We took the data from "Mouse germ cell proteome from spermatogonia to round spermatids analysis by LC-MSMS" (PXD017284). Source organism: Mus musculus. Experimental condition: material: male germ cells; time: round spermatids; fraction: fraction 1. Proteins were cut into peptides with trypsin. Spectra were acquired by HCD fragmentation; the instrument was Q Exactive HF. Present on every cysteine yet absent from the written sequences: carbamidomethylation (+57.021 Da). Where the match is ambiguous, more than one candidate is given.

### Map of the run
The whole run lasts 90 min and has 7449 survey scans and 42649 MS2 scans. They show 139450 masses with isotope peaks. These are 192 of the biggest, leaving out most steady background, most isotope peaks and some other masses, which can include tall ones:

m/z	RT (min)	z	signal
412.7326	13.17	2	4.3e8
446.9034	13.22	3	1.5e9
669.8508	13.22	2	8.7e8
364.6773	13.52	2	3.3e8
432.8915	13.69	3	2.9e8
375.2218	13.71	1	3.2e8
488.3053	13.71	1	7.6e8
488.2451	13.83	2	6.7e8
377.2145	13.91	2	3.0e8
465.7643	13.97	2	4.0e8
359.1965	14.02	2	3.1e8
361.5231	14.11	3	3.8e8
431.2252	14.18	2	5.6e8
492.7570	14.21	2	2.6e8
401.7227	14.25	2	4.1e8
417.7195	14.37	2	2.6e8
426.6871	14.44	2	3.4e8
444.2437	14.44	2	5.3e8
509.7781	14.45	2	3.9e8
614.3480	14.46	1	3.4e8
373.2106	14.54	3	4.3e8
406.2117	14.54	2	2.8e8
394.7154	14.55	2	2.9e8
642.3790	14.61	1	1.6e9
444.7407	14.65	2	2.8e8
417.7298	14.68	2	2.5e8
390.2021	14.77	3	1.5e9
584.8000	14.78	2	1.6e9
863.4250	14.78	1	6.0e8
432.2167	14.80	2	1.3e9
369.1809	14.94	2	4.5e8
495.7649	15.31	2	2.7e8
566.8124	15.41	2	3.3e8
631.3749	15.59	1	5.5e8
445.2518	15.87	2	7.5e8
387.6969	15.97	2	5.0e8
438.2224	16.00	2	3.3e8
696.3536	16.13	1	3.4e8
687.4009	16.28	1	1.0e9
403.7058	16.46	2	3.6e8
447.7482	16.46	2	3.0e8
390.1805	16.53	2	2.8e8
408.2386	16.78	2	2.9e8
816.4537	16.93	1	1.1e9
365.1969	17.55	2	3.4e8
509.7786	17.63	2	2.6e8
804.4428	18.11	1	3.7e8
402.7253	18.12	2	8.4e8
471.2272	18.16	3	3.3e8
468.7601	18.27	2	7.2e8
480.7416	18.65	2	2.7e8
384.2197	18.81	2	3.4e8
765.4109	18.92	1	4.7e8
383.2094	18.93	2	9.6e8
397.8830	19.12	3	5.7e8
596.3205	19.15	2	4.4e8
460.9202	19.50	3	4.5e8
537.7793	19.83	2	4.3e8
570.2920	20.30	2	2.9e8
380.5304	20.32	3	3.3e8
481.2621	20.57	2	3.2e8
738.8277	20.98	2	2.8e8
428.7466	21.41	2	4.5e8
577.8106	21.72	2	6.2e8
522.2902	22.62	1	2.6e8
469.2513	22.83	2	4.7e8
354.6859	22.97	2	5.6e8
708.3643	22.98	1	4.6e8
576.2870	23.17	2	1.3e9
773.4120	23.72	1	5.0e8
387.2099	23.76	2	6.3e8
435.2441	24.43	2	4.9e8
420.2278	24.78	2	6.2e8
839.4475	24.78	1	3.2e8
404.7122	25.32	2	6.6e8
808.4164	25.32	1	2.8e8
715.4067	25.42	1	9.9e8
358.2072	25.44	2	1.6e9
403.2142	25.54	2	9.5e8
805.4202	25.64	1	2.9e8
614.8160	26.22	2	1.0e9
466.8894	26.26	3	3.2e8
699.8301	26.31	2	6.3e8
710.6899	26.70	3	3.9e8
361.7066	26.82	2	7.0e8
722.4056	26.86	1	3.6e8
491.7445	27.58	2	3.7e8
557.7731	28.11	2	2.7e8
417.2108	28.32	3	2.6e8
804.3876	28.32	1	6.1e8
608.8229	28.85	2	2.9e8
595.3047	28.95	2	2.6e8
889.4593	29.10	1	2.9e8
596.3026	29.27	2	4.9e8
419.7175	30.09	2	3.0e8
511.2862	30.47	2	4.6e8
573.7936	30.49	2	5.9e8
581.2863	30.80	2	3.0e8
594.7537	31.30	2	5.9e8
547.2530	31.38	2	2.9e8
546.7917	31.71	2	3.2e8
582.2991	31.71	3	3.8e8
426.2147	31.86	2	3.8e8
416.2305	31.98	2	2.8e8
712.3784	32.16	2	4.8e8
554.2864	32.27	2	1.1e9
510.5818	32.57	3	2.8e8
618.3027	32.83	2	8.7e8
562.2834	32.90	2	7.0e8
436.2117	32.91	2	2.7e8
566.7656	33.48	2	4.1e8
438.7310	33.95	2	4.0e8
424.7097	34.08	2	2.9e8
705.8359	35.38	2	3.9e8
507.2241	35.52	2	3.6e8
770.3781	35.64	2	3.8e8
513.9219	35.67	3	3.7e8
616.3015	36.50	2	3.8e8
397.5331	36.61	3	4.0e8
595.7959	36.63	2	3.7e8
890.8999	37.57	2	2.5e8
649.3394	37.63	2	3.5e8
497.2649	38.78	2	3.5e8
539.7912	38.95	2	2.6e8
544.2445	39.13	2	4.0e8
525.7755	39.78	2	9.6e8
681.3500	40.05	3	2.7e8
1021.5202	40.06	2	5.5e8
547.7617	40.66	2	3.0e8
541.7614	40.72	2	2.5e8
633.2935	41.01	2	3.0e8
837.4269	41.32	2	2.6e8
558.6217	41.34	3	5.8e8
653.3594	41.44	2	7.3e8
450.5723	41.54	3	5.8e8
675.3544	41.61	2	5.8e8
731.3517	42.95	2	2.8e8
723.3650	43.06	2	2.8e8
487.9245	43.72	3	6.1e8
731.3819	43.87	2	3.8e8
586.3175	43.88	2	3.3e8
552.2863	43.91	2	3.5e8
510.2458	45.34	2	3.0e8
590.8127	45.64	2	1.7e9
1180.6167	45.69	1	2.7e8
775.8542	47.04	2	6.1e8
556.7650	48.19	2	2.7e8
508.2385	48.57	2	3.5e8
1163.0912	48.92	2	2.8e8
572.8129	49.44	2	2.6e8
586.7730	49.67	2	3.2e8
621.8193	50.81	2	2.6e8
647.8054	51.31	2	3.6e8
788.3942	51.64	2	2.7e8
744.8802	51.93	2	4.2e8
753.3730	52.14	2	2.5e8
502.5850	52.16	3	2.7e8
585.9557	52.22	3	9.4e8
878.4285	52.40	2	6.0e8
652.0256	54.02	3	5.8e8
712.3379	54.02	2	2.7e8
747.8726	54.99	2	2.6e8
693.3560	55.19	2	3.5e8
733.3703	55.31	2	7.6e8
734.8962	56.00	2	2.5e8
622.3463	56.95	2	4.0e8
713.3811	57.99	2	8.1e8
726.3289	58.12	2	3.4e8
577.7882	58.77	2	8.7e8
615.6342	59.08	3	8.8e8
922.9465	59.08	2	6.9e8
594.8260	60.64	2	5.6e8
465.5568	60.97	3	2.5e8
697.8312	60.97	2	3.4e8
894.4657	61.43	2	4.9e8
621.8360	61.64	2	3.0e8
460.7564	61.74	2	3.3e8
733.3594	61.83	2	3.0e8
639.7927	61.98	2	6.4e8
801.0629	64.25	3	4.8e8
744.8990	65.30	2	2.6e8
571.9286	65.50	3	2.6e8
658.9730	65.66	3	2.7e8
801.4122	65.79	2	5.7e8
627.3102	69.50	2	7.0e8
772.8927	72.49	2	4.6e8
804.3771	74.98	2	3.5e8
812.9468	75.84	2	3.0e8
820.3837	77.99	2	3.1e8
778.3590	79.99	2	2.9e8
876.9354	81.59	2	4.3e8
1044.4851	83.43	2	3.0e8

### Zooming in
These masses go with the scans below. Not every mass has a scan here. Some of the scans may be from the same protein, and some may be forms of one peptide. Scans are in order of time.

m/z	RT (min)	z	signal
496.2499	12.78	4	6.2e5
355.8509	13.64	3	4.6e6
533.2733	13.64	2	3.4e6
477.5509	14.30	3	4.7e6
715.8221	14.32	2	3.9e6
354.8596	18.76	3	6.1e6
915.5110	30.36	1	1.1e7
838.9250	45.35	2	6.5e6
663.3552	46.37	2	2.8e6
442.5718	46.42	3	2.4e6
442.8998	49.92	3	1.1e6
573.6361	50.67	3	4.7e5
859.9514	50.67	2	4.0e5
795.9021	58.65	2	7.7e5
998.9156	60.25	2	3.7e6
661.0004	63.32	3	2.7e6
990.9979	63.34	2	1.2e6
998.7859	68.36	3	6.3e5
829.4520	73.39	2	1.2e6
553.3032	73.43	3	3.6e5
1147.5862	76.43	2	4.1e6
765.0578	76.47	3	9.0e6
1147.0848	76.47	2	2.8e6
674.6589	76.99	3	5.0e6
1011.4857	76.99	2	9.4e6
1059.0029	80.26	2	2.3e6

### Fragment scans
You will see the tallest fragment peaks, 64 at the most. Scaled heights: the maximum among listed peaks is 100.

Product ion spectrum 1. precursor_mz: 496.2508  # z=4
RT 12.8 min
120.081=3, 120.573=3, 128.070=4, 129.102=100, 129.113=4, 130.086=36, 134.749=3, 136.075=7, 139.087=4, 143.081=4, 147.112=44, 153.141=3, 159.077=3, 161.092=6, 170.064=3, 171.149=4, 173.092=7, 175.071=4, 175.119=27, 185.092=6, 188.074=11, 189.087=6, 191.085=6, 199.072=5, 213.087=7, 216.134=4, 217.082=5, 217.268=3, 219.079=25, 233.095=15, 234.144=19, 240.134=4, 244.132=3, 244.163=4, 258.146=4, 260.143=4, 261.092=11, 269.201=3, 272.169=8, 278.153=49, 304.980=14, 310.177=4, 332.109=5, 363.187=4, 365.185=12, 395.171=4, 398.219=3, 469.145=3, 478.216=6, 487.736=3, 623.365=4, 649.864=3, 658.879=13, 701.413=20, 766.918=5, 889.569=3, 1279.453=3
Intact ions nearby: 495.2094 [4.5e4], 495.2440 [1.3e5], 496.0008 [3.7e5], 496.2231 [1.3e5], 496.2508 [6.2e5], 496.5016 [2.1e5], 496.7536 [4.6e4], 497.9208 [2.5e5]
Peak annotations: 129.102 = y(1)-H2O | 130.086 = y(1)-NH3 | 147.112 = y(1) | 173.092 = y(3)-H2O^2 | 216.134 = y(2)-H2O | 233.095 = a(2) | 234.144 = y(2) | 261.092 = b(2) | 363.187 = y(3) | 623.365 = y(11)^2 | 649.864 = y(12)-H2O^2 | 658.879 = y(12)^2 | 701.413 = y(6) | 766.918 = y(14)^2
Suggested sequence: METSSEASSNKKPLKESK as its M+1 isotope - 0.90
Source protein: Membrane-anchored junction protein (Majin, Q9D992)

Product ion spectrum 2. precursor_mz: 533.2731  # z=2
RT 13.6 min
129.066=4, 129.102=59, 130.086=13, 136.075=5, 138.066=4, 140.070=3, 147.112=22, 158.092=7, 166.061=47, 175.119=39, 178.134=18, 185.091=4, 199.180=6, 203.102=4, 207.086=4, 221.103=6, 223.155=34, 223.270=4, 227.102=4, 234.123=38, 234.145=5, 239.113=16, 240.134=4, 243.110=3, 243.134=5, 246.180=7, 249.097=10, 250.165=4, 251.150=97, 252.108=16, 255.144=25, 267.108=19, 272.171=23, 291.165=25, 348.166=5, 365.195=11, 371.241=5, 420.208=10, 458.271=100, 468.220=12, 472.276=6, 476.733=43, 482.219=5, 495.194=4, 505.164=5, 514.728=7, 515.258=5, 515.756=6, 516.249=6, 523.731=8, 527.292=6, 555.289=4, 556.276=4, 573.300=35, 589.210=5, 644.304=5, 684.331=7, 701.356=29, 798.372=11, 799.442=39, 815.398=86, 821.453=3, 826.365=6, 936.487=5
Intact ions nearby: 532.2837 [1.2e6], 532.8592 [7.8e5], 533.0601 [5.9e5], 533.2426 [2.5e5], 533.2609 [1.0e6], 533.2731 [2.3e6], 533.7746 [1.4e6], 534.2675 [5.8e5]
Peak annotations: 158.092 = y(1)-NH3 | 175.119 = y(1) | 223.155 = a(2) | 243.110 = int(NQ) | 251.150 = b(2) | 252.108 = int(HN) | 255.144 = y(2)-NH3 | 272.171 = y(2) | 348.166 = b(3)-NH3 | 365.195 = b(3) | 371.241 = y(3) | 458.271 = y(4) | 468.220 = y(8)-NH3^2 | 476.733 = y(8)^2 | 495.194 = int(HNQN(deam)) | 555.289 = y(5)-H2O | 556.276 = y(5)-NH3 | 573.300 = y(5) | 684.331 = y(6)-NH3 | 701.356 = y(6) | 798.372 = y(7)-NH3 | 815.398 = y(7)
Suggested sequence: LHNQN(deam)SVPR - 0.99
Source protein: Golgin subfamily A member 3 (Golga3, P55937)

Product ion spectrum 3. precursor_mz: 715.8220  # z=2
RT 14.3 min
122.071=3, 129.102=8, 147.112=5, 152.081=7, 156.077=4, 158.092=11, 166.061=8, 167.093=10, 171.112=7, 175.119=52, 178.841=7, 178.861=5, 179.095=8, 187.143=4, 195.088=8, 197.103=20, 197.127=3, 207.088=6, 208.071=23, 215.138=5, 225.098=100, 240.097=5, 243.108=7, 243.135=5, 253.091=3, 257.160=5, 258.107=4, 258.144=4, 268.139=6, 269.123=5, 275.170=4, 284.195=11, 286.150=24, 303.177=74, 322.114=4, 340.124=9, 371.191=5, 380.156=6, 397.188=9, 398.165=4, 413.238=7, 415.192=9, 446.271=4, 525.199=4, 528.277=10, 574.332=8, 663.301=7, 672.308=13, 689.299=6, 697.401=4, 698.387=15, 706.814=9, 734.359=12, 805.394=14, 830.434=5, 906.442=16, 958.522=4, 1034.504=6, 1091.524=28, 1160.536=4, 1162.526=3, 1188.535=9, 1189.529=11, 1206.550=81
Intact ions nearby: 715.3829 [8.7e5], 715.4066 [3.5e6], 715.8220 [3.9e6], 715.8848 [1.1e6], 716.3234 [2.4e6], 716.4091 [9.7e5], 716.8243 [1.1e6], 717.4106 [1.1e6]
Peak annotations: 158.092 = y(1)-NH3 | 175.119 = y(1) | 197.103 = a(2) | 207.088 = b(2)-H2O | 225.098 = b(2) | 253.091 = int(HN(deam)) | 257.160 = y(2)-NH3 | 322.114 = b(3)-H2O | 340.124 = b(3) | 446.271 = y(4) | 525.199 = b(5) | 574.332 = y(6) | 663.301 = y(13)-H2O^2 | 672.308 = y(13)^2 | 706.814 = precursor-H2O^2 | 734.359 = y(7) | 805.394 = y(8) | 906.442 = y(9) | 1034.504 = y(10) | 1091.524 = y(11) | 1188.535 = y(12)-H2O | 1189.529 = y(12)-NH3 | 1206.550 = y(12)
Suggested sequence: SHN(deam)GQTACGAATVR - 0.99
Source protein: Sperm-associated antigen 4 protein (Spag4, Q9JJF2)

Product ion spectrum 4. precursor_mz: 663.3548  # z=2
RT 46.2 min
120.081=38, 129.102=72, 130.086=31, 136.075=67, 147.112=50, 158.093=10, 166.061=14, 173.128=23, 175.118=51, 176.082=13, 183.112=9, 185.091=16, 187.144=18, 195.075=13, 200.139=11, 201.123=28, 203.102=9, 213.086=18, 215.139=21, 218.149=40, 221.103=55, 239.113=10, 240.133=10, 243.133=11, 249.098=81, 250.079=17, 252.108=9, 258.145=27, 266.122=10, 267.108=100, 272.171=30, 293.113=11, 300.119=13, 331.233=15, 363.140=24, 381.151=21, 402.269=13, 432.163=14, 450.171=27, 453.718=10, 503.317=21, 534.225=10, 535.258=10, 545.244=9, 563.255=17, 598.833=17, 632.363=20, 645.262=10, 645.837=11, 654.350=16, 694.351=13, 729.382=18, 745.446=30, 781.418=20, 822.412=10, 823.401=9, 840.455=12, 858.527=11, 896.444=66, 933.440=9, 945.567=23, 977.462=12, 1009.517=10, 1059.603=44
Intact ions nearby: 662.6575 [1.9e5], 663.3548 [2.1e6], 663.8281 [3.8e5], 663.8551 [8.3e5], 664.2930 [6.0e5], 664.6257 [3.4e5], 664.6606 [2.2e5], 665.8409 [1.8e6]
Peak annotations: 129.102 = y(1)-H2O | 130.086 = y(1)-NH3 | 147.112 = y(1) | 200.139 = y(2)-H2O | 201.123 = y(2)-NH3 | 215.139 = int(LE-CO) | 218.149 = y(2) | 239.113 = a(2) | 243.133 = int(LE) | 249.098 = b(2)-H2O | 252.108 = int(HN) | 267.108 = b(2) | 331.233 = y(3) | 363.140 = b(3)-H2O | 381.151 = b(3) | 402.269 = y(4) | 450.171 = b(4)-H2O | 453.718 = b(8)-H2O^2 | 503.317 = y(5) | 563.255 = b(5)-H2O | 598.833 = y(11)^2 | 632.363 = y(6) | 654.350 = precursor-H2O^2 | 694.351 = b(6) | 745.446 = y(7) | 823.401 = b(7) | 858.527 = y(8) | 945.567 = y(9) | 977.462 = b(9)-H2O | 1059.603 = y(10)
Suggested sequence: EHNSILETALAK - 0.99
Source protein: Golgin subfamily A member 3 (Golga3, P55937)

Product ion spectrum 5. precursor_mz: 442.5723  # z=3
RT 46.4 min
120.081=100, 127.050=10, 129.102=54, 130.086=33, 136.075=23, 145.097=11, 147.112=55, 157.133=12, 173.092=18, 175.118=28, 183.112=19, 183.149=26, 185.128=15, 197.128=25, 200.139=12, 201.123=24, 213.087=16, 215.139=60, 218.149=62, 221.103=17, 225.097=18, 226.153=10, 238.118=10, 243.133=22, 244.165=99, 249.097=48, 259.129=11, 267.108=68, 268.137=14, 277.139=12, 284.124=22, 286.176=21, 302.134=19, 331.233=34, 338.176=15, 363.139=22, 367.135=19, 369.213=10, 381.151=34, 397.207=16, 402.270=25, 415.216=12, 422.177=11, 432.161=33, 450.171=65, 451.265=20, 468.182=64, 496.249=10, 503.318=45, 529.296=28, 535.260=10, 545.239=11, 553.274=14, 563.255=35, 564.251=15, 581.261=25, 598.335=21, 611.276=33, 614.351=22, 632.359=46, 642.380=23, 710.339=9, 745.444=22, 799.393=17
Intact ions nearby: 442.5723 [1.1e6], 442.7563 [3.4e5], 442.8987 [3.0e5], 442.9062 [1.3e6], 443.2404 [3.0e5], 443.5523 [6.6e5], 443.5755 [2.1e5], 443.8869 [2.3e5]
The same neutral mass as scan 4, in a different charge state and at about the same time. Shared peaks include that scan's b(3), y(1), y(2), y(3), y(4), y(5), y(6) and y(7).
Peak annotations: 129.102 = y(1)-H2O | 130.086 = y(1)-NH3 | 145.097 = int(TA-CO) | 147.112 = y(1) | 157.133 = int(AL-CO) | 173.092 = int(TA) | 185.128 = int(AL) | 200.139 = y(2)-H2O | 201.123 = y(2)-NH3 | 215.139 = int(LE-CO) | 218.149 = y(2) | 243.133 = int(LE) | 249.097 = b(2)-H2O | 267.108 = b(2) | 284.124 = int(ETA-H2O) | 286.176 = int(TAL) | 302.134 = int(ETA) | 331.233 = y(3) | 363.139 = b(3)-H2O | 381.151 = b(3) | 402.270 = y(4) | 415.216 = int(LETA) | 450.171 = b(4)-H2O | 468.182 = b(4) | 503.318 = y(5) | 553.274 = a(5) | 563.255 = b(5)-H2O | 581.261 = b(5) | 614.351 = y(6)-H2O | 632.359 = y(6) | 745.444 = y(7)
Suggested sequence: EHNSILETALAK - 0.99
Source protein: Golgin subfamily A member 3 (Golga3, P55937)

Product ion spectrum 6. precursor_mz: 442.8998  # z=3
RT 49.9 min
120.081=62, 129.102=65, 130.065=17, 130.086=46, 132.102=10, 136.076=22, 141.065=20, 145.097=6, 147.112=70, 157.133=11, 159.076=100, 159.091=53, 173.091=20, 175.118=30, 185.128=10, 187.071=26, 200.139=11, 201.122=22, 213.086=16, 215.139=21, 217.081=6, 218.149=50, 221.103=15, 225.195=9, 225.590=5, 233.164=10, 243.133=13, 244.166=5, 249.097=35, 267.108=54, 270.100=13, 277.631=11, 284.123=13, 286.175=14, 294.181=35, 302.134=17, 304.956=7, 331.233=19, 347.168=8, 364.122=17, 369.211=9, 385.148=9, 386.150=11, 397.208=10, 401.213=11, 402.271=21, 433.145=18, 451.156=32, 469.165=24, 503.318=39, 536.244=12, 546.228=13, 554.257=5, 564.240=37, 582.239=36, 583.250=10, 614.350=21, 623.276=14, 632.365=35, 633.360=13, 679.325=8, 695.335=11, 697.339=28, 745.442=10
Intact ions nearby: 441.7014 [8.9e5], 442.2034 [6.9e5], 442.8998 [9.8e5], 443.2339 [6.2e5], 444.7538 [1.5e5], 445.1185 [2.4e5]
Compared with scan 5, the neutral mass is about 0.98 Da heavier. Shared peaks include that scan's b(2), y(1), y(2), y(3), y(4), y(5), y(6) and y(7). Moved by the same mass: that scan's b(4) to 469.165.
Peak annotations: 129.102 = y(1)-H2O | 130.086 = y(1)-NH3 | 147.112 = y(1) | 200.139 = y(2)-H2O | 201.122 = y(2)-NH3 | 218.149 = y(2) | 249.097 = b(2)-H2O | 267.108 = b(2) | 284.123 = int(ETA-H2O) | 286.175 = int(TAL) | 302.134 = int(ETA) | 331.233 = y(3) | 364.122 = b(3)-H2O | 402.271 = y(4) | 451.156 = b(4)-H2O | 469.165 = b(4) | 503.318 = y(5) | 564.240 = b(5)-H2O | 614.350 = y(6)-H2O | 632.365 = y(6) | 695.335 = b(6) | 745.442 = y(7)
Suggested sequence: EHN(deam)SILETALAK - 0.98
Source protein: Golgin subfamily A member 3 (Golga3, P55937)

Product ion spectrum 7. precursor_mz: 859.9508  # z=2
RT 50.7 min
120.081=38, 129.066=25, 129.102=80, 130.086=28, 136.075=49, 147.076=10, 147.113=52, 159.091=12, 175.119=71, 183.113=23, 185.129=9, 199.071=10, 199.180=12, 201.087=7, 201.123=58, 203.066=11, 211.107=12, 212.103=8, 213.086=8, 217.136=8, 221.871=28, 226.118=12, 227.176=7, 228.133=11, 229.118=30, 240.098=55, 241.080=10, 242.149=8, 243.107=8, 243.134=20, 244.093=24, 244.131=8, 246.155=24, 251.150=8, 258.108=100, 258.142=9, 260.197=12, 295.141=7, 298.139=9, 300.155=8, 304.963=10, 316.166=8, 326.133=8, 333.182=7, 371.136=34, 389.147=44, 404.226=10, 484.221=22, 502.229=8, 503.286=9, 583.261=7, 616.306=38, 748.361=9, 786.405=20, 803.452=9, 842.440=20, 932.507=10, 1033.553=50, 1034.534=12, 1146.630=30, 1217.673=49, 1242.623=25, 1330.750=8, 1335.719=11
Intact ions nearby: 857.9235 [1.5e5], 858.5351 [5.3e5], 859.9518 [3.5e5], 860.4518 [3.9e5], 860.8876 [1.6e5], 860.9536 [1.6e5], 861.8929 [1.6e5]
Peak annotations: 129.102 = y(1)-H2O | 130.086 = y(1)-NH3 | 147.113 = y(1) | 240.098 = b(2)-H2O | 241.080 = b(2)-NH3 | 258.108 = b(2) | 316.166 = int(MIA) | 371.136 = b(3)-H2O | 389.147 = b(3) | 484.221 = b(4)-H2O | 502.229 = b(4) | 803.452 = y(7) | 932.507 = y(8) | 1033.553 = y(9) | 1146.630 = y(10) | 1217.673 = y(11) | 1330.750 = y(12)
Suggested sequence: EQMIALTEANETLKK - 0.98
Source protein: Golgin subfamily A member 3 (Golga3, P55937)

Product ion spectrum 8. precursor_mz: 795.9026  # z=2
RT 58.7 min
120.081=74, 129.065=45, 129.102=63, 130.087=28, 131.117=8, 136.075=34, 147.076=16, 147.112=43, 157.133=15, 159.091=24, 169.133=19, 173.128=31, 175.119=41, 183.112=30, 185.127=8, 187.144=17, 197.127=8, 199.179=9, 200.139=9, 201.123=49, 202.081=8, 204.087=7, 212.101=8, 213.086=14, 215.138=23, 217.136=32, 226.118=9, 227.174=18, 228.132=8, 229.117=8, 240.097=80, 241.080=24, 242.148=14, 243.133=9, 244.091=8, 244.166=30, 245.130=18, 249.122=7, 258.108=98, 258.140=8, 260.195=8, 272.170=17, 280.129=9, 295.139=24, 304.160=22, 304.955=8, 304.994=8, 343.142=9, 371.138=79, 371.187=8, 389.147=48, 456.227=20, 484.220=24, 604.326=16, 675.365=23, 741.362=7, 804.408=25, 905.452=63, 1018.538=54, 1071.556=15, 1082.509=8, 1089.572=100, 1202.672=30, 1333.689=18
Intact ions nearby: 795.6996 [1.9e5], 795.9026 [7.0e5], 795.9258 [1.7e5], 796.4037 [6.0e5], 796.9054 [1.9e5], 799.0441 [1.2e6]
Compared with scan 7, the neutral mass is about 128.10 Da lighter. The peaks in common include scan 7's b(2), b(3) and y(1). Shifted by that mass: scan 7's y(7) to 675.365 (y(6) here), y(8) to 804.408 (y(7) here), y(9) to 905.452 (y(8) here), y(10) to 1018.538 (y(9) here), y(11) to 1089.572 (y(10) here).
Peak annotations: 129.102 = y(1)-H2O | 130.087 = y(1)-NH3 | 147.112 = y(1) | 157.133 = int(IA-CO) | 185.127 = int(IA) | 187.144 = int(LT-CO) | 197.127 = int(LT-H2O) | 215.138 = int(LT) | 217.136 = int(MI-CO) | 240.097 = b(2)-H2O | 241.080 = b(2)-NH3 | 244.091 = int(NE) | 245.130 = int(MI) | 258.108 = b(2) | 260.195 = y(2) | 371.138 = b(3)-H2O | 389.147 = b(3) | 484.220 = b(4)-H2O | 604.326 = y(5) | 675.365 = y(6) | 804.408 = y(7) | 905.452 = y(8) | 1018.538 = y(9) | 1071.556 = y(10)-H2O | 1089.572 = y(10) | 1333.689 = y(12)
Suggested sequence: EQMIALTEANETLK - 0.99
Source protein: Golgin subfamily A member 3 (Golga3, P55937)

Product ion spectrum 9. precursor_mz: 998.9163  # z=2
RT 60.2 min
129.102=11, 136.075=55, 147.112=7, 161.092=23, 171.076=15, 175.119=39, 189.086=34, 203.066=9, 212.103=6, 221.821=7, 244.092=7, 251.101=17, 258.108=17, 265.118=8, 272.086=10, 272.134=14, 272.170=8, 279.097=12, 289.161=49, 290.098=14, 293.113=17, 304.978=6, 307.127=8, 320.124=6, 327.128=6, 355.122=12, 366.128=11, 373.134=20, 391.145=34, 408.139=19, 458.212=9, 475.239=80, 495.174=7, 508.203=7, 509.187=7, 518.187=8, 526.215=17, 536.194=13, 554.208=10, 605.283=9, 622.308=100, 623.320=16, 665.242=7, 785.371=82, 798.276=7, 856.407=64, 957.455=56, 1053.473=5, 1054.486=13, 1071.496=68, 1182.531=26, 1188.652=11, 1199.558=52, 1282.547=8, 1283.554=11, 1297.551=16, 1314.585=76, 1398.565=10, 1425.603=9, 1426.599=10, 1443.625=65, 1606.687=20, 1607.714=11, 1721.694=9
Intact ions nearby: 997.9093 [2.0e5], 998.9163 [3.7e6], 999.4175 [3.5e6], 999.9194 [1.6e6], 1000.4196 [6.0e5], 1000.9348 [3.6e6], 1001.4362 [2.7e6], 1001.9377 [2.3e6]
Peak annotations: 136.075 = imm. Y | 161.092 = a(2) | 171.076 = b(2)-H2O | 175.119 = y(1) | 189.086 = b(2) | 203.066 = int(SD) | 244.092 = int(DQ) | 251.101 = int(DY-CO) | 258.108 = b(3)-H2O | 265.118 = int(YE-CO) | 272.086 = int(SSD-H2O) | 272.134 = y(2)-NH3 | 279.097 = int(DY) | 289.161 = y(2) | 290.098 = int(SSD) | 293.113 = int(YE) | 366.128 = int(SDY) | 373.134 = b(4)-H2O | 391.145 = b(4) | 408.139 = int(DYE) | 458.212 = y(3)-NH3 | 475.239 = y(3) | 495.174 = int(SDYE) | 526.215 = a(5) | 536.194 = b(5)-H2O | 554.208 = b(5) | 605.283 = y(4)-NH3 | 622.308 = y(4) | 665.242 = b(6)-H2O | 785.371 = y(5) | 798.276 = b(7) | 856.407 = y(6) | 957.455 = y(7) | 1071.496 = y(8) | 1182.531 = y(9)-NH3 | 1199.558 = y(9) | 1297.551 = y(10)-NH3 | 1314.585 = y(10) | 1425.603 = y(11)-H2O | 1426.599 = y(11)-NH3 | 1443.625 = y(11) | 1606.687 = y(12)
Suggested sequence: TSSDYEDQNTAYFWNR - 0.99
Source protein: Sperm-associated antigen 4 protein (Spag4, Q9JJF2)

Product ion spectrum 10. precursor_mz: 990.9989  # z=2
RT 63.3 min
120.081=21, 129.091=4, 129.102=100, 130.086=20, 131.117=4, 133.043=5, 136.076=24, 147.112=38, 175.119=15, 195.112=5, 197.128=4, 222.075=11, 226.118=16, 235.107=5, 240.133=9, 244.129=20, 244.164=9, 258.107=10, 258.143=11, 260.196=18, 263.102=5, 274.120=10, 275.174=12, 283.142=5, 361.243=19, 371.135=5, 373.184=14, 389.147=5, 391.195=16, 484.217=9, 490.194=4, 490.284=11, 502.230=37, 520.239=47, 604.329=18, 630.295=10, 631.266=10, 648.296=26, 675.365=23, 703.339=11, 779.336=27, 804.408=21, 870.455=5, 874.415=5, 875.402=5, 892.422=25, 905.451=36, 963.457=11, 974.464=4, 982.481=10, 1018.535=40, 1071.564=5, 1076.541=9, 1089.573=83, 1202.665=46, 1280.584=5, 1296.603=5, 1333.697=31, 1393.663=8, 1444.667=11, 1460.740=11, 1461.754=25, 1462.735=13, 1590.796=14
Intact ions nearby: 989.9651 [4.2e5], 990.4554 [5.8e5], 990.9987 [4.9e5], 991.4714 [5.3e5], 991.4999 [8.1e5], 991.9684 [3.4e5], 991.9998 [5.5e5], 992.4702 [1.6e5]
Against scan 8, this peptide measures about 390.19 Da heavier. Recurring here: scan 8's y(2), y(5), y(6), y(7), y(8), y(9), y(10) and y(12). Moved by the same mass: scan 8's b(2) to 648.296 (b(5) here), b(3) to 779.336 (b(6) here).
Peak annotations: 120.081 = imm. F | 129.102 = y(1)-H2O | 130.086 = y(1)-NH3 | 147.112 = y(1) | 235.107 = a(2) | 240.133 = int(KE-H2O) | 244.129 = int(DK) | 258.107 = int(EQ) | 258.143 = int(KE) | 260.196 = y(2) | 263.102 = b(2) | 361.243 = y(3) | 371.135 = int(EQM-H2O) | 373.184 = b(3)-H2O | 389.147 = int(EQM) | 391.195 = b(3) | 490.284 = y(4) | 502.230 = b(4)-H2O | 520.239 = b(4) | 604.329 = y(5) | 631.266 = b(5)-NH3 | 648.296 = b(5) | 675.365 = y(6) | 779.336 = b(6) | 804.408 = y(7) | 874.415 = b(7)-H2O | 892.422 = b(7) | 905.451 = y(8) | 963.457 = b(8) | 982.481 = precursor-NH3^2 | 1018.535 = y(9) | 1071.564 = y(10)-H2O | 1076.541 = b(9) | 1089.573 = y(10) | 1202.665 = y(11) | 1333.697 = y(12) | 1461.754 = y(13) | 1590.796 = y(14)
Suggested sequence: FDKEQMIALTEANETLK - 0.99
Source protein: Golgin subfamily A member 3 (Golga3, P55937)

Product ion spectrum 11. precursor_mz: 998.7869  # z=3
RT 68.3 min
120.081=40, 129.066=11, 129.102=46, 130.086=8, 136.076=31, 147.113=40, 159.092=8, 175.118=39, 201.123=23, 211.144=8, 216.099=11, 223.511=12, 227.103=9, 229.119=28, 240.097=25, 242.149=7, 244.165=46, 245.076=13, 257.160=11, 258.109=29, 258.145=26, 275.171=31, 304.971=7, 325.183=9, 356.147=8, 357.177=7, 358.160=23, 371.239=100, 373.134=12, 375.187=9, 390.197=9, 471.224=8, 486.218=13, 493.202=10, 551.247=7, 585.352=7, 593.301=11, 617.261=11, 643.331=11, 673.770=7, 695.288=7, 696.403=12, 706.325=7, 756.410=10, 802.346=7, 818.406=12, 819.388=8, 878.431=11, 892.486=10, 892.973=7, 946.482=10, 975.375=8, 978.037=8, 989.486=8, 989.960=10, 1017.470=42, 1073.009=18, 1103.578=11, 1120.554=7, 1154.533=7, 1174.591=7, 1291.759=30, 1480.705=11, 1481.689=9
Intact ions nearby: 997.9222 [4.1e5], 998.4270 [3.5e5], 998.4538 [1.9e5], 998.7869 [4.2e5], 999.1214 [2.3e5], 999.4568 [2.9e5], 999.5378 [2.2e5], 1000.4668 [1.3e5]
Peak annotations: 129.102 = y(1)-H2O | 130.086 = y(1)-NH3 | 147.113 = y(1) | 159.092 = imm. W | 201.123 = a(2) | 229.119 = b(2) | 257.160 = y(2)-H2O | 258.145 = y(2)-NH3 | 275.171 = y(2) | 357.177 = int(LDQ) | 358.160 = b(3) | 373.134 = int(DEQ) | 390.197 = y(3) | 486.218 = b(4) | 617.261 = b(5) | 643.331 = y(10)-H2O^2 | 818.406 = y(6) | 946.482 = y(7) | 1017.470 = y(17)^2 | 1073.009 = y(18)-NH3^2 | 1174.591 = y(9)
Suggested sequence: LDEQMSQQPTGSQEMEDLKWELDQK as its M+1 isotope - 0.90
Source protein: Golgin subfamily A member 3 (Golga3, P55937)

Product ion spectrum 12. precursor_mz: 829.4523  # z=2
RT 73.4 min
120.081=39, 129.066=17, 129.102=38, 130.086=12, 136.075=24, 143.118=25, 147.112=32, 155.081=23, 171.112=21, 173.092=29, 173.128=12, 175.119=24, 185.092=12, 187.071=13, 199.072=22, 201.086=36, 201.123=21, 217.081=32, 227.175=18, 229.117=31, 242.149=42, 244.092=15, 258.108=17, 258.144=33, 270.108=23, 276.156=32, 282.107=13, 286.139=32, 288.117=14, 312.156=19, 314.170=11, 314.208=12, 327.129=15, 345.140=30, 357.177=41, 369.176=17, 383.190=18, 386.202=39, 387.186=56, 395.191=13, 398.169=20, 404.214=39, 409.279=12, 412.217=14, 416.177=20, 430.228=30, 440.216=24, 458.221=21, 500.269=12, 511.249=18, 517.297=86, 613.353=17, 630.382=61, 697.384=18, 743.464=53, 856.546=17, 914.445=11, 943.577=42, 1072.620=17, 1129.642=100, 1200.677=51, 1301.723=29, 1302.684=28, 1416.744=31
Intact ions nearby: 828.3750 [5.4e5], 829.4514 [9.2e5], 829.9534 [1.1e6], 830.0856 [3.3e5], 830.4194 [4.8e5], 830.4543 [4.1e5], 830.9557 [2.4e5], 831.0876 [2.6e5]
Peak annotations: 129.066 = b(2) | 129.102 = y(1)-H2O | 130.086 = y(1)-NH3 | 143.118 = int(GI-CO) | 147.112 = y(1) | 155.081 = int(TA-H2O) | 171.112 = int(GI) | 173.092 = int(TA) | 173.128 = int(SI-CO) | 187.071 = int(GE) | 199.072 = int(DT-H2O) | 201.123 = int(SI) | 217.081 = int(DT) | 227.175 = int(IL) | 229.117 = int(ID) | 242.149 = b(3) | 258.108 = int(QE) | 258.144 = y(2)-H2O | 270.108 = int(DTA-H2O) | 276.156 = y(2) | 286.139 = int(GID) | 288.117 = int(DTA) | 314.208 = int(SIL) | 345.140 = int(DTAG) | 357.177 = b(4) | 386.202 = y(3)-H2O | 387.186 = y(3)-NH3 | 404.214 = y(3) | 430.228 = a(5) | 440.216 = b(5)-H2O | 458.221 = b(5) | 500.269 = y(4)-NH3 | 511.249 = b(6)-H2O | 517.297 = y(4) | 613.353 = y(5)-NH3 | 630.382 = y(5) | 743.464 = y(6) | 856.546 = y(7) | 943.577 = y(8) | 1072.620 = y(9) | 1129.642 = y(10) | 1200.677 = y(11) | 1301.723 = y(12) | 1416.744 = y(13)
Suggested sequence: AGIDTAGESILLLQEK - 0.99
Source protein: Helicase POLQ-like (Helq, Q2VPA6)

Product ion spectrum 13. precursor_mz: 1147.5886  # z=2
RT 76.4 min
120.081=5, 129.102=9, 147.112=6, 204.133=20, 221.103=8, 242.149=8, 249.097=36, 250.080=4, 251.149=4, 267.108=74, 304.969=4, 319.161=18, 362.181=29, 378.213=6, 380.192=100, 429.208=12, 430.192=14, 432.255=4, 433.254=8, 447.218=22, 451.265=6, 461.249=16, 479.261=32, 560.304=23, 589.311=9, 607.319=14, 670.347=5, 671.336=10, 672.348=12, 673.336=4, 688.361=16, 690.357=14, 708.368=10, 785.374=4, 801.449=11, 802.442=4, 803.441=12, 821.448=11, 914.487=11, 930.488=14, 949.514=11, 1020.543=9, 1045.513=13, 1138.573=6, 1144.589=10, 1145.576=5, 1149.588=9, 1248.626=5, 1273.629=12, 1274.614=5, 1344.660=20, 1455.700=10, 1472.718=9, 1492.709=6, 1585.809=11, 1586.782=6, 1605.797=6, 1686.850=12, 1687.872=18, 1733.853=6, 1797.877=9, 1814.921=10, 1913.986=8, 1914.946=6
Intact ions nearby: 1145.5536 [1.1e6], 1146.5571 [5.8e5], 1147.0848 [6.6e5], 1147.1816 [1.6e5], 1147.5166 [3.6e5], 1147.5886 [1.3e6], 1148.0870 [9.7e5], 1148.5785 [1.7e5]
Peak annotations: 129.102 = y(1)-H2O | 147.112 = y(1) | 204.133 = y(2) | 242.149 = int(LQ) | 249.097 = b(2)-H2O | 251.149 = int(HL) | 267.108 = b(2) | 319.161 = y(3) | 362.181 = b(3)-H2O | 380.192 = b(3) | 429.208 = y(4)-H2O | 430.192 = y(4)-NH3 | 447.218 = y(4) | 451.265 = a(4) | 461.249 = b(4)-H2O | 479.261 = b(4) | 560.304 = y(5) | 589.311 = b(5)-H2O | 607.319 = b(5) | 670.347 = y(6)-H2O | 671.336 = y(6)-NH3 | 673.336 = b(12)-H2O^2 | 688.361 = y(6) | 690.357 = b(6)-H2O | 708.368 = b(6) | 801.449 = y(7) | 803.441 = b(7)-H2O | 821.448 = b(7) | 930.488 = y(8) | 949.514 = b(8) | 1020.543 = b(9) | 1045.513 = y(9) | 1138.573 = precursor-NH3^2 | 1144.589 = y(10) | 1149.588 = b(10) | 1273.629 = y(11) | 1344.660 = y(12) | 1455.700 = y(13)-NH3 | 1472.718 = y(13) | 1492.709 = b(13) | 1585.809 = y(14) | 1605.797 = b(14) | 1686.850 = y(15) | 1733.853 = b(15) | 1797.877 = y(16)-NH3 | 1814.921 = y(16) | 1913.986 = y(17)
Suggested sequence: EHLVQTLQAEVDELQIQDGK as its M+1 isotope - 0.99
Source protein: Golgin subfamily A member 3 (Golga3, P55937)

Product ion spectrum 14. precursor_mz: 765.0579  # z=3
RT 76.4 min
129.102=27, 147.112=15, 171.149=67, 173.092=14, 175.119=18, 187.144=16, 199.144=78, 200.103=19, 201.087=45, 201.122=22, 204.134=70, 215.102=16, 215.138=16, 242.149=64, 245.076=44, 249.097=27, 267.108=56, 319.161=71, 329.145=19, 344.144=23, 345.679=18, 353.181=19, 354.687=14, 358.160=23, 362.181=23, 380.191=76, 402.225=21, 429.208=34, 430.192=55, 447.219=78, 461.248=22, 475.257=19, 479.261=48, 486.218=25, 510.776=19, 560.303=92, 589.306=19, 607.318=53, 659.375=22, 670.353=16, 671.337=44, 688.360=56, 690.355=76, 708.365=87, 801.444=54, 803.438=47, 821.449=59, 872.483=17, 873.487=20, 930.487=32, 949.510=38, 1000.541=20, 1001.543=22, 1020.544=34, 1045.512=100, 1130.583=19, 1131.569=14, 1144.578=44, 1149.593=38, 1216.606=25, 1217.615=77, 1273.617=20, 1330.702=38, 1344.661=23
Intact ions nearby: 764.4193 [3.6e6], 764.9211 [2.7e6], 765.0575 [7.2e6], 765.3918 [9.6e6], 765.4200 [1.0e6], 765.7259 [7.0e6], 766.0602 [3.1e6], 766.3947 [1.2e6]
Peak annotations: 129.102 = y(1)-H2O | 147.112 = y(1) | 173.092 = int(AE-CO) | 187.144 = int(TL-CO) | 200.103 = int(QA) | 201.087 = int(AE) | 204.134 = y(2) | 215.102 = int(VD) | 215.138 = int(TL) | 242.149 = int(LQ) | 245.076 = int(DE) | 249.097 = b(2)-H2O | 267.108 = b(2) | 319.161 = y(3) | 329.145 = int(QAE) | 344.144 = int(EVD) | 345.679 = b(6)-H2O^2 | 354.687 = b(6)^2 | 358.160 = int(DEL) | 362.181 = b(3)-H2O | 380.191 = b(3) | 402.225 = b(7)-H2O^2 | 429.208 = y(4)-H2O | 430.192 = y(4)-NH3 | 447.219 = y(4) | 461.248 = b(4)-H2O | 475.257 = b(8)^2 | 479.261 = b(4) | 486.218 = int(DELQ) | 510.776 = b(9)^2 | 560.303 = y(5) | 589.306 = b(5)-H2O | 607.318 = b(5) | 670.353 = y(6)-H2O | 671.337 = y(6)-NH3 | 688.360 = y(6) | 690.355 = b(6)-H2O | 708.365 = b(6) | 801.444 = y(7) | 803.438 = b(7)-H2O | 821.449 = b(7) | 930.487 = y(8) | 949.510 = b(8) | 1020.544 = b(9) | 1045.512 = y(9) | 1131.569 = b(10)-H2O | 1144.578 = y(10) | 1149.593 = b(10) | 1273.617 = y(11) | 1344.661 = y(12)
Suggested sequence: EHLVQTLQAEVDELQIQDGK - 0.99
Source protein: Golgin subfamily A member 3 (Golga3, P55937)

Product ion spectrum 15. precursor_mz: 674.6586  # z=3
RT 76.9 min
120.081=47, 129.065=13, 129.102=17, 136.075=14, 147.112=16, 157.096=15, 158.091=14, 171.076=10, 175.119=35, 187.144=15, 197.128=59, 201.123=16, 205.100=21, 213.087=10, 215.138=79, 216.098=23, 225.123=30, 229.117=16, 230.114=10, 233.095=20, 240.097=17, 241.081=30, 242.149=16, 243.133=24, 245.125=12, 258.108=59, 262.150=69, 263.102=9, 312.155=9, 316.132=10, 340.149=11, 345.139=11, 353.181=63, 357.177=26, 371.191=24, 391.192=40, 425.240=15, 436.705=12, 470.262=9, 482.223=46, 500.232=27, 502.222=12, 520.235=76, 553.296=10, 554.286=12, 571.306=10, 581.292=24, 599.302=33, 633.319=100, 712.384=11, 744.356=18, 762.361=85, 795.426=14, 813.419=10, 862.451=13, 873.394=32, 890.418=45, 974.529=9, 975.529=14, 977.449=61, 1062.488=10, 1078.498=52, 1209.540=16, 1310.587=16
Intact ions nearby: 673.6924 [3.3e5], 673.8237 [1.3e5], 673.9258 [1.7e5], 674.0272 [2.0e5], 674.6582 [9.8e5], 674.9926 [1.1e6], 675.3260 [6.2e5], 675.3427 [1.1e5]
Peak annotations: 158.091 = y(1)-NH3 | 175.119 = y(1) | 201.123 = int(EV-CO) | 205.100 = int(TM-CO) | 215.138 = a(2) | 216.098 = int(SQ) | 225.123 = b(2)-H2O | 229.117 = int(EV) | 230.114 = int(QE-CO) | 233.095 = int(TM) | 240.097 = int(QE-H2O) | 242.149 = int(LQ) | 243.133 = b(2) | 245.125 = y(2)-NH3 | 258.108 = int(QE) | 262.150 = y(2) | 345.139 = int(SQE) | 353.181 = b(3)-H2O | 357.177 = int(QEV) | 371.191 = b(3) | 391.192 = y(3) | 436.705 = y(7)-H2O^2 | 470.262 = int(LQEV) | 482.223 = b(4)-H2O | 500.232 = b(4) | 502.222 = y(4)-H2O | 520.235 = y(4) | 571.306 = a(5) | 581.292 = b(5)-H2O | 599.302 = b(5) | 633.319 = y(5) | 712.384 = b(6) | 744.356 = y(6)-H2O | 762.361 = y(6) | 795.426 = b(7)-H2O | 873.394 = y(7)-NH3 | 890.418 = y(7) | 977.449 = y(8) | 1078.498 = y(9) | 1209.540 = y(10) | 1310.587 = y(11)
Suggested sequence: ELQEVITMTSQELEESR - 0.99
Source protein: Golgin subfamily A member 3 (Golga3, P55937)

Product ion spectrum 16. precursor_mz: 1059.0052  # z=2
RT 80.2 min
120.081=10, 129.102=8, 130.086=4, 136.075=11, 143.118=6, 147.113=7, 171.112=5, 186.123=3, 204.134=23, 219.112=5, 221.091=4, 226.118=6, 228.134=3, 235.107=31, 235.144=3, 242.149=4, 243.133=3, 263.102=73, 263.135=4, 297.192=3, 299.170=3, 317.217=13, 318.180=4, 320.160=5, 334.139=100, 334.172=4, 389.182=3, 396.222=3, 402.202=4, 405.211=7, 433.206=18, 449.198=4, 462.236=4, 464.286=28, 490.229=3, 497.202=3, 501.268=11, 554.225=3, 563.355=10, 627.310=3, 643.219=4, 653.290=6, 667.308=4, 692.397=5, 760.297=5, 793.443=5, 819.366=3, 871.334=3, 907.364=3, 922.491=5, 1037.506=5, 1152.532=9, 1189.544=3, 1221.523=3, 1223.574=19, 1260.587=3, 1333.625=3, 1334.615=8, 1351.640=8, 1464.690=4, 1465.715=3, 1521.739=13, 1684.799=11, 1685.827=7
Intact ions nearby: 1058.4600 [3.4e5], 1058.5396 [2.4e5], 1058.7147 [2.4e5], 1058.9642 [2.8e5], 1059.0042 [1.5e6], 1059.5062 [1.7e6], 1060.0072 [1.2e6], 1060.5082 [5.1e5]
Peak annotations: 120.081 = imm. F | 129.102 = y(1)-H2O | 130.086 = y(1)-NH3 | 136.075 = imm. Y | 143.118 = int(AV-CO) | 147.113 = y(1) | 171.112 = int(AV) | 186.123 = y(2)-H2O | 204.134 = y(2) | 219.112 = int(FA) | 221.091 = int(YG) | 235.107 = a(2) | 242.149 = int(LQ) | 263.102 = b(2) | 299.170 = int(GLQ) | 317.217 = y(3) | 318.180 = int(FAV) | 320.160 = int(VYG) | 334.139 = b(3) | 405.211 = a(4) | 433.206 = b(4) | 462.236 = int(YGLQ) | 464.286 = y(4) | 563.355 = y(5) | 653.290 = b(6) | 692.397 = y(6) | 793.443 = y(7) | 922.491 = y(8) | 1037.506 = y(9) | 1152.532 = y(10) | 1223.574 = y(11) | 1333.625 = y(12)-H2O | 1334.615 = y(12)-NH3 | 1351.640 = y(12) | 1521.739 = y(14) | 1684.799 = y(15)
Suggested sequence: DFAVYGLQADDETEVFLGK - 0.99
Source protein: Sperm-associated antigen 4 protein (Spag4, Q9JJF2)

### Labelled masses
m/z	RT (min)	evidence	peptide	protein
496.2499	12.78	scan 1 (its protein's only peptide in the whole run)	METSSEASSNKKPLKESK as its M+1 isotope	Majin (rests on one peptide)
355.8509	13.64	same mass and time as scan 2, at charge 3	LHNQN(deam)SVPR	Golga3
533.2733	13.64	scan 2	LHNQN(deam)SVPR	Golga3
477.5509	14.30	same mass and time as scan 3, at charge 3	SHN(deam)GQTACGAATVR	Spag4
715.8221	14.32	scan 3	SHN(deam)GQTACGAATVR	Spag4
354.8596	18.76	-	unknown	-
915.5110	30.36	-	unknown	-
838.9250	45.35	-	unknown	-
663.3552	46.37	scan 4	EHNSILETALAK	Golga3
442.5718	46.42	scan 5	EHNSILETALAK	Golga3
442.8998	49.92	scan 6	EHN(deam)SILETALAK	Golga3
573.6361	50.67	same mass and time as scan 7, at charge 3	EQMIALTEANETLKK	Golga3
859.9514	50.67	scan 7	EQMIALTEANETLKK	Golga3
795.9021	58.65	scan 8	EQMIALTEANETLK	Golga3
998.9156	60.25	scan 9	TSSDYEDQNTAYFWNR	Spag4
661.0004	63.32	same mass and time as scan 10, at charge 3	FDKEQMIALTEANETLK	Golga3
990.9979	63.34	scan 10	FDKEQMIALTEANETLK	Golga3
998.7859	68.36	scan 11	LDEQMSQQPTGSQEMEDLKWELDQK as its M+1 isotope	Golga3
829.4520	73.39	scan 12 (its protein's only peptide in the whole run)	AGIDTAGESILLLQEK	Helq (rests on one peptide)
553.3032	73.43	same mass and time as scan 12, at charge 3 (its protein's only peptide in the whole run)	AGIDTAGESILLLQEK	Helq (rests on one peptide)
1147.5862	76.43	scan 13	EHLVQTLQAEVDELQIQDGK as its M+1 isotope	Golga3
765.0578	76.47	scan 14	EHLVQTLQAEVDELQIQDGK	Golga3
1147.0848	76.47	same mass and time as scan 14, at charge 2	EHLVQTLQAEVDELQIQDGK	Golga3
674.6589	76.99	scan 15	ELQEVITMTSQELEESR	Golga3
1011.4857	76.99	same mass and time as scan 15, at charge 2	ELQEVITMTSQELEESR	Golga3
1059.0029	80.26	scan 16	DFAVYGLQADDETEVFLGK	Spag4

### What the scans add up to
- Scans 2, 4, 5, 6, 7, 8, 10, 11, 13, 14 and 15: 8 peptides of Golgin subfamily A member 3 (Golga3, P55937). These scans cover residues 937-954, 1060-1076, 1129-1140, 1223-1242, 1268-1292 and 1474-1482 of its 1487 residues.
- Scans 3, 9 and 16: 3 peptides of Sperm-associated antigen 4 protein (Spag4, Q9JJF2). These scans cover residues 86-99, 275-290 and 357-375 of its 443 residues.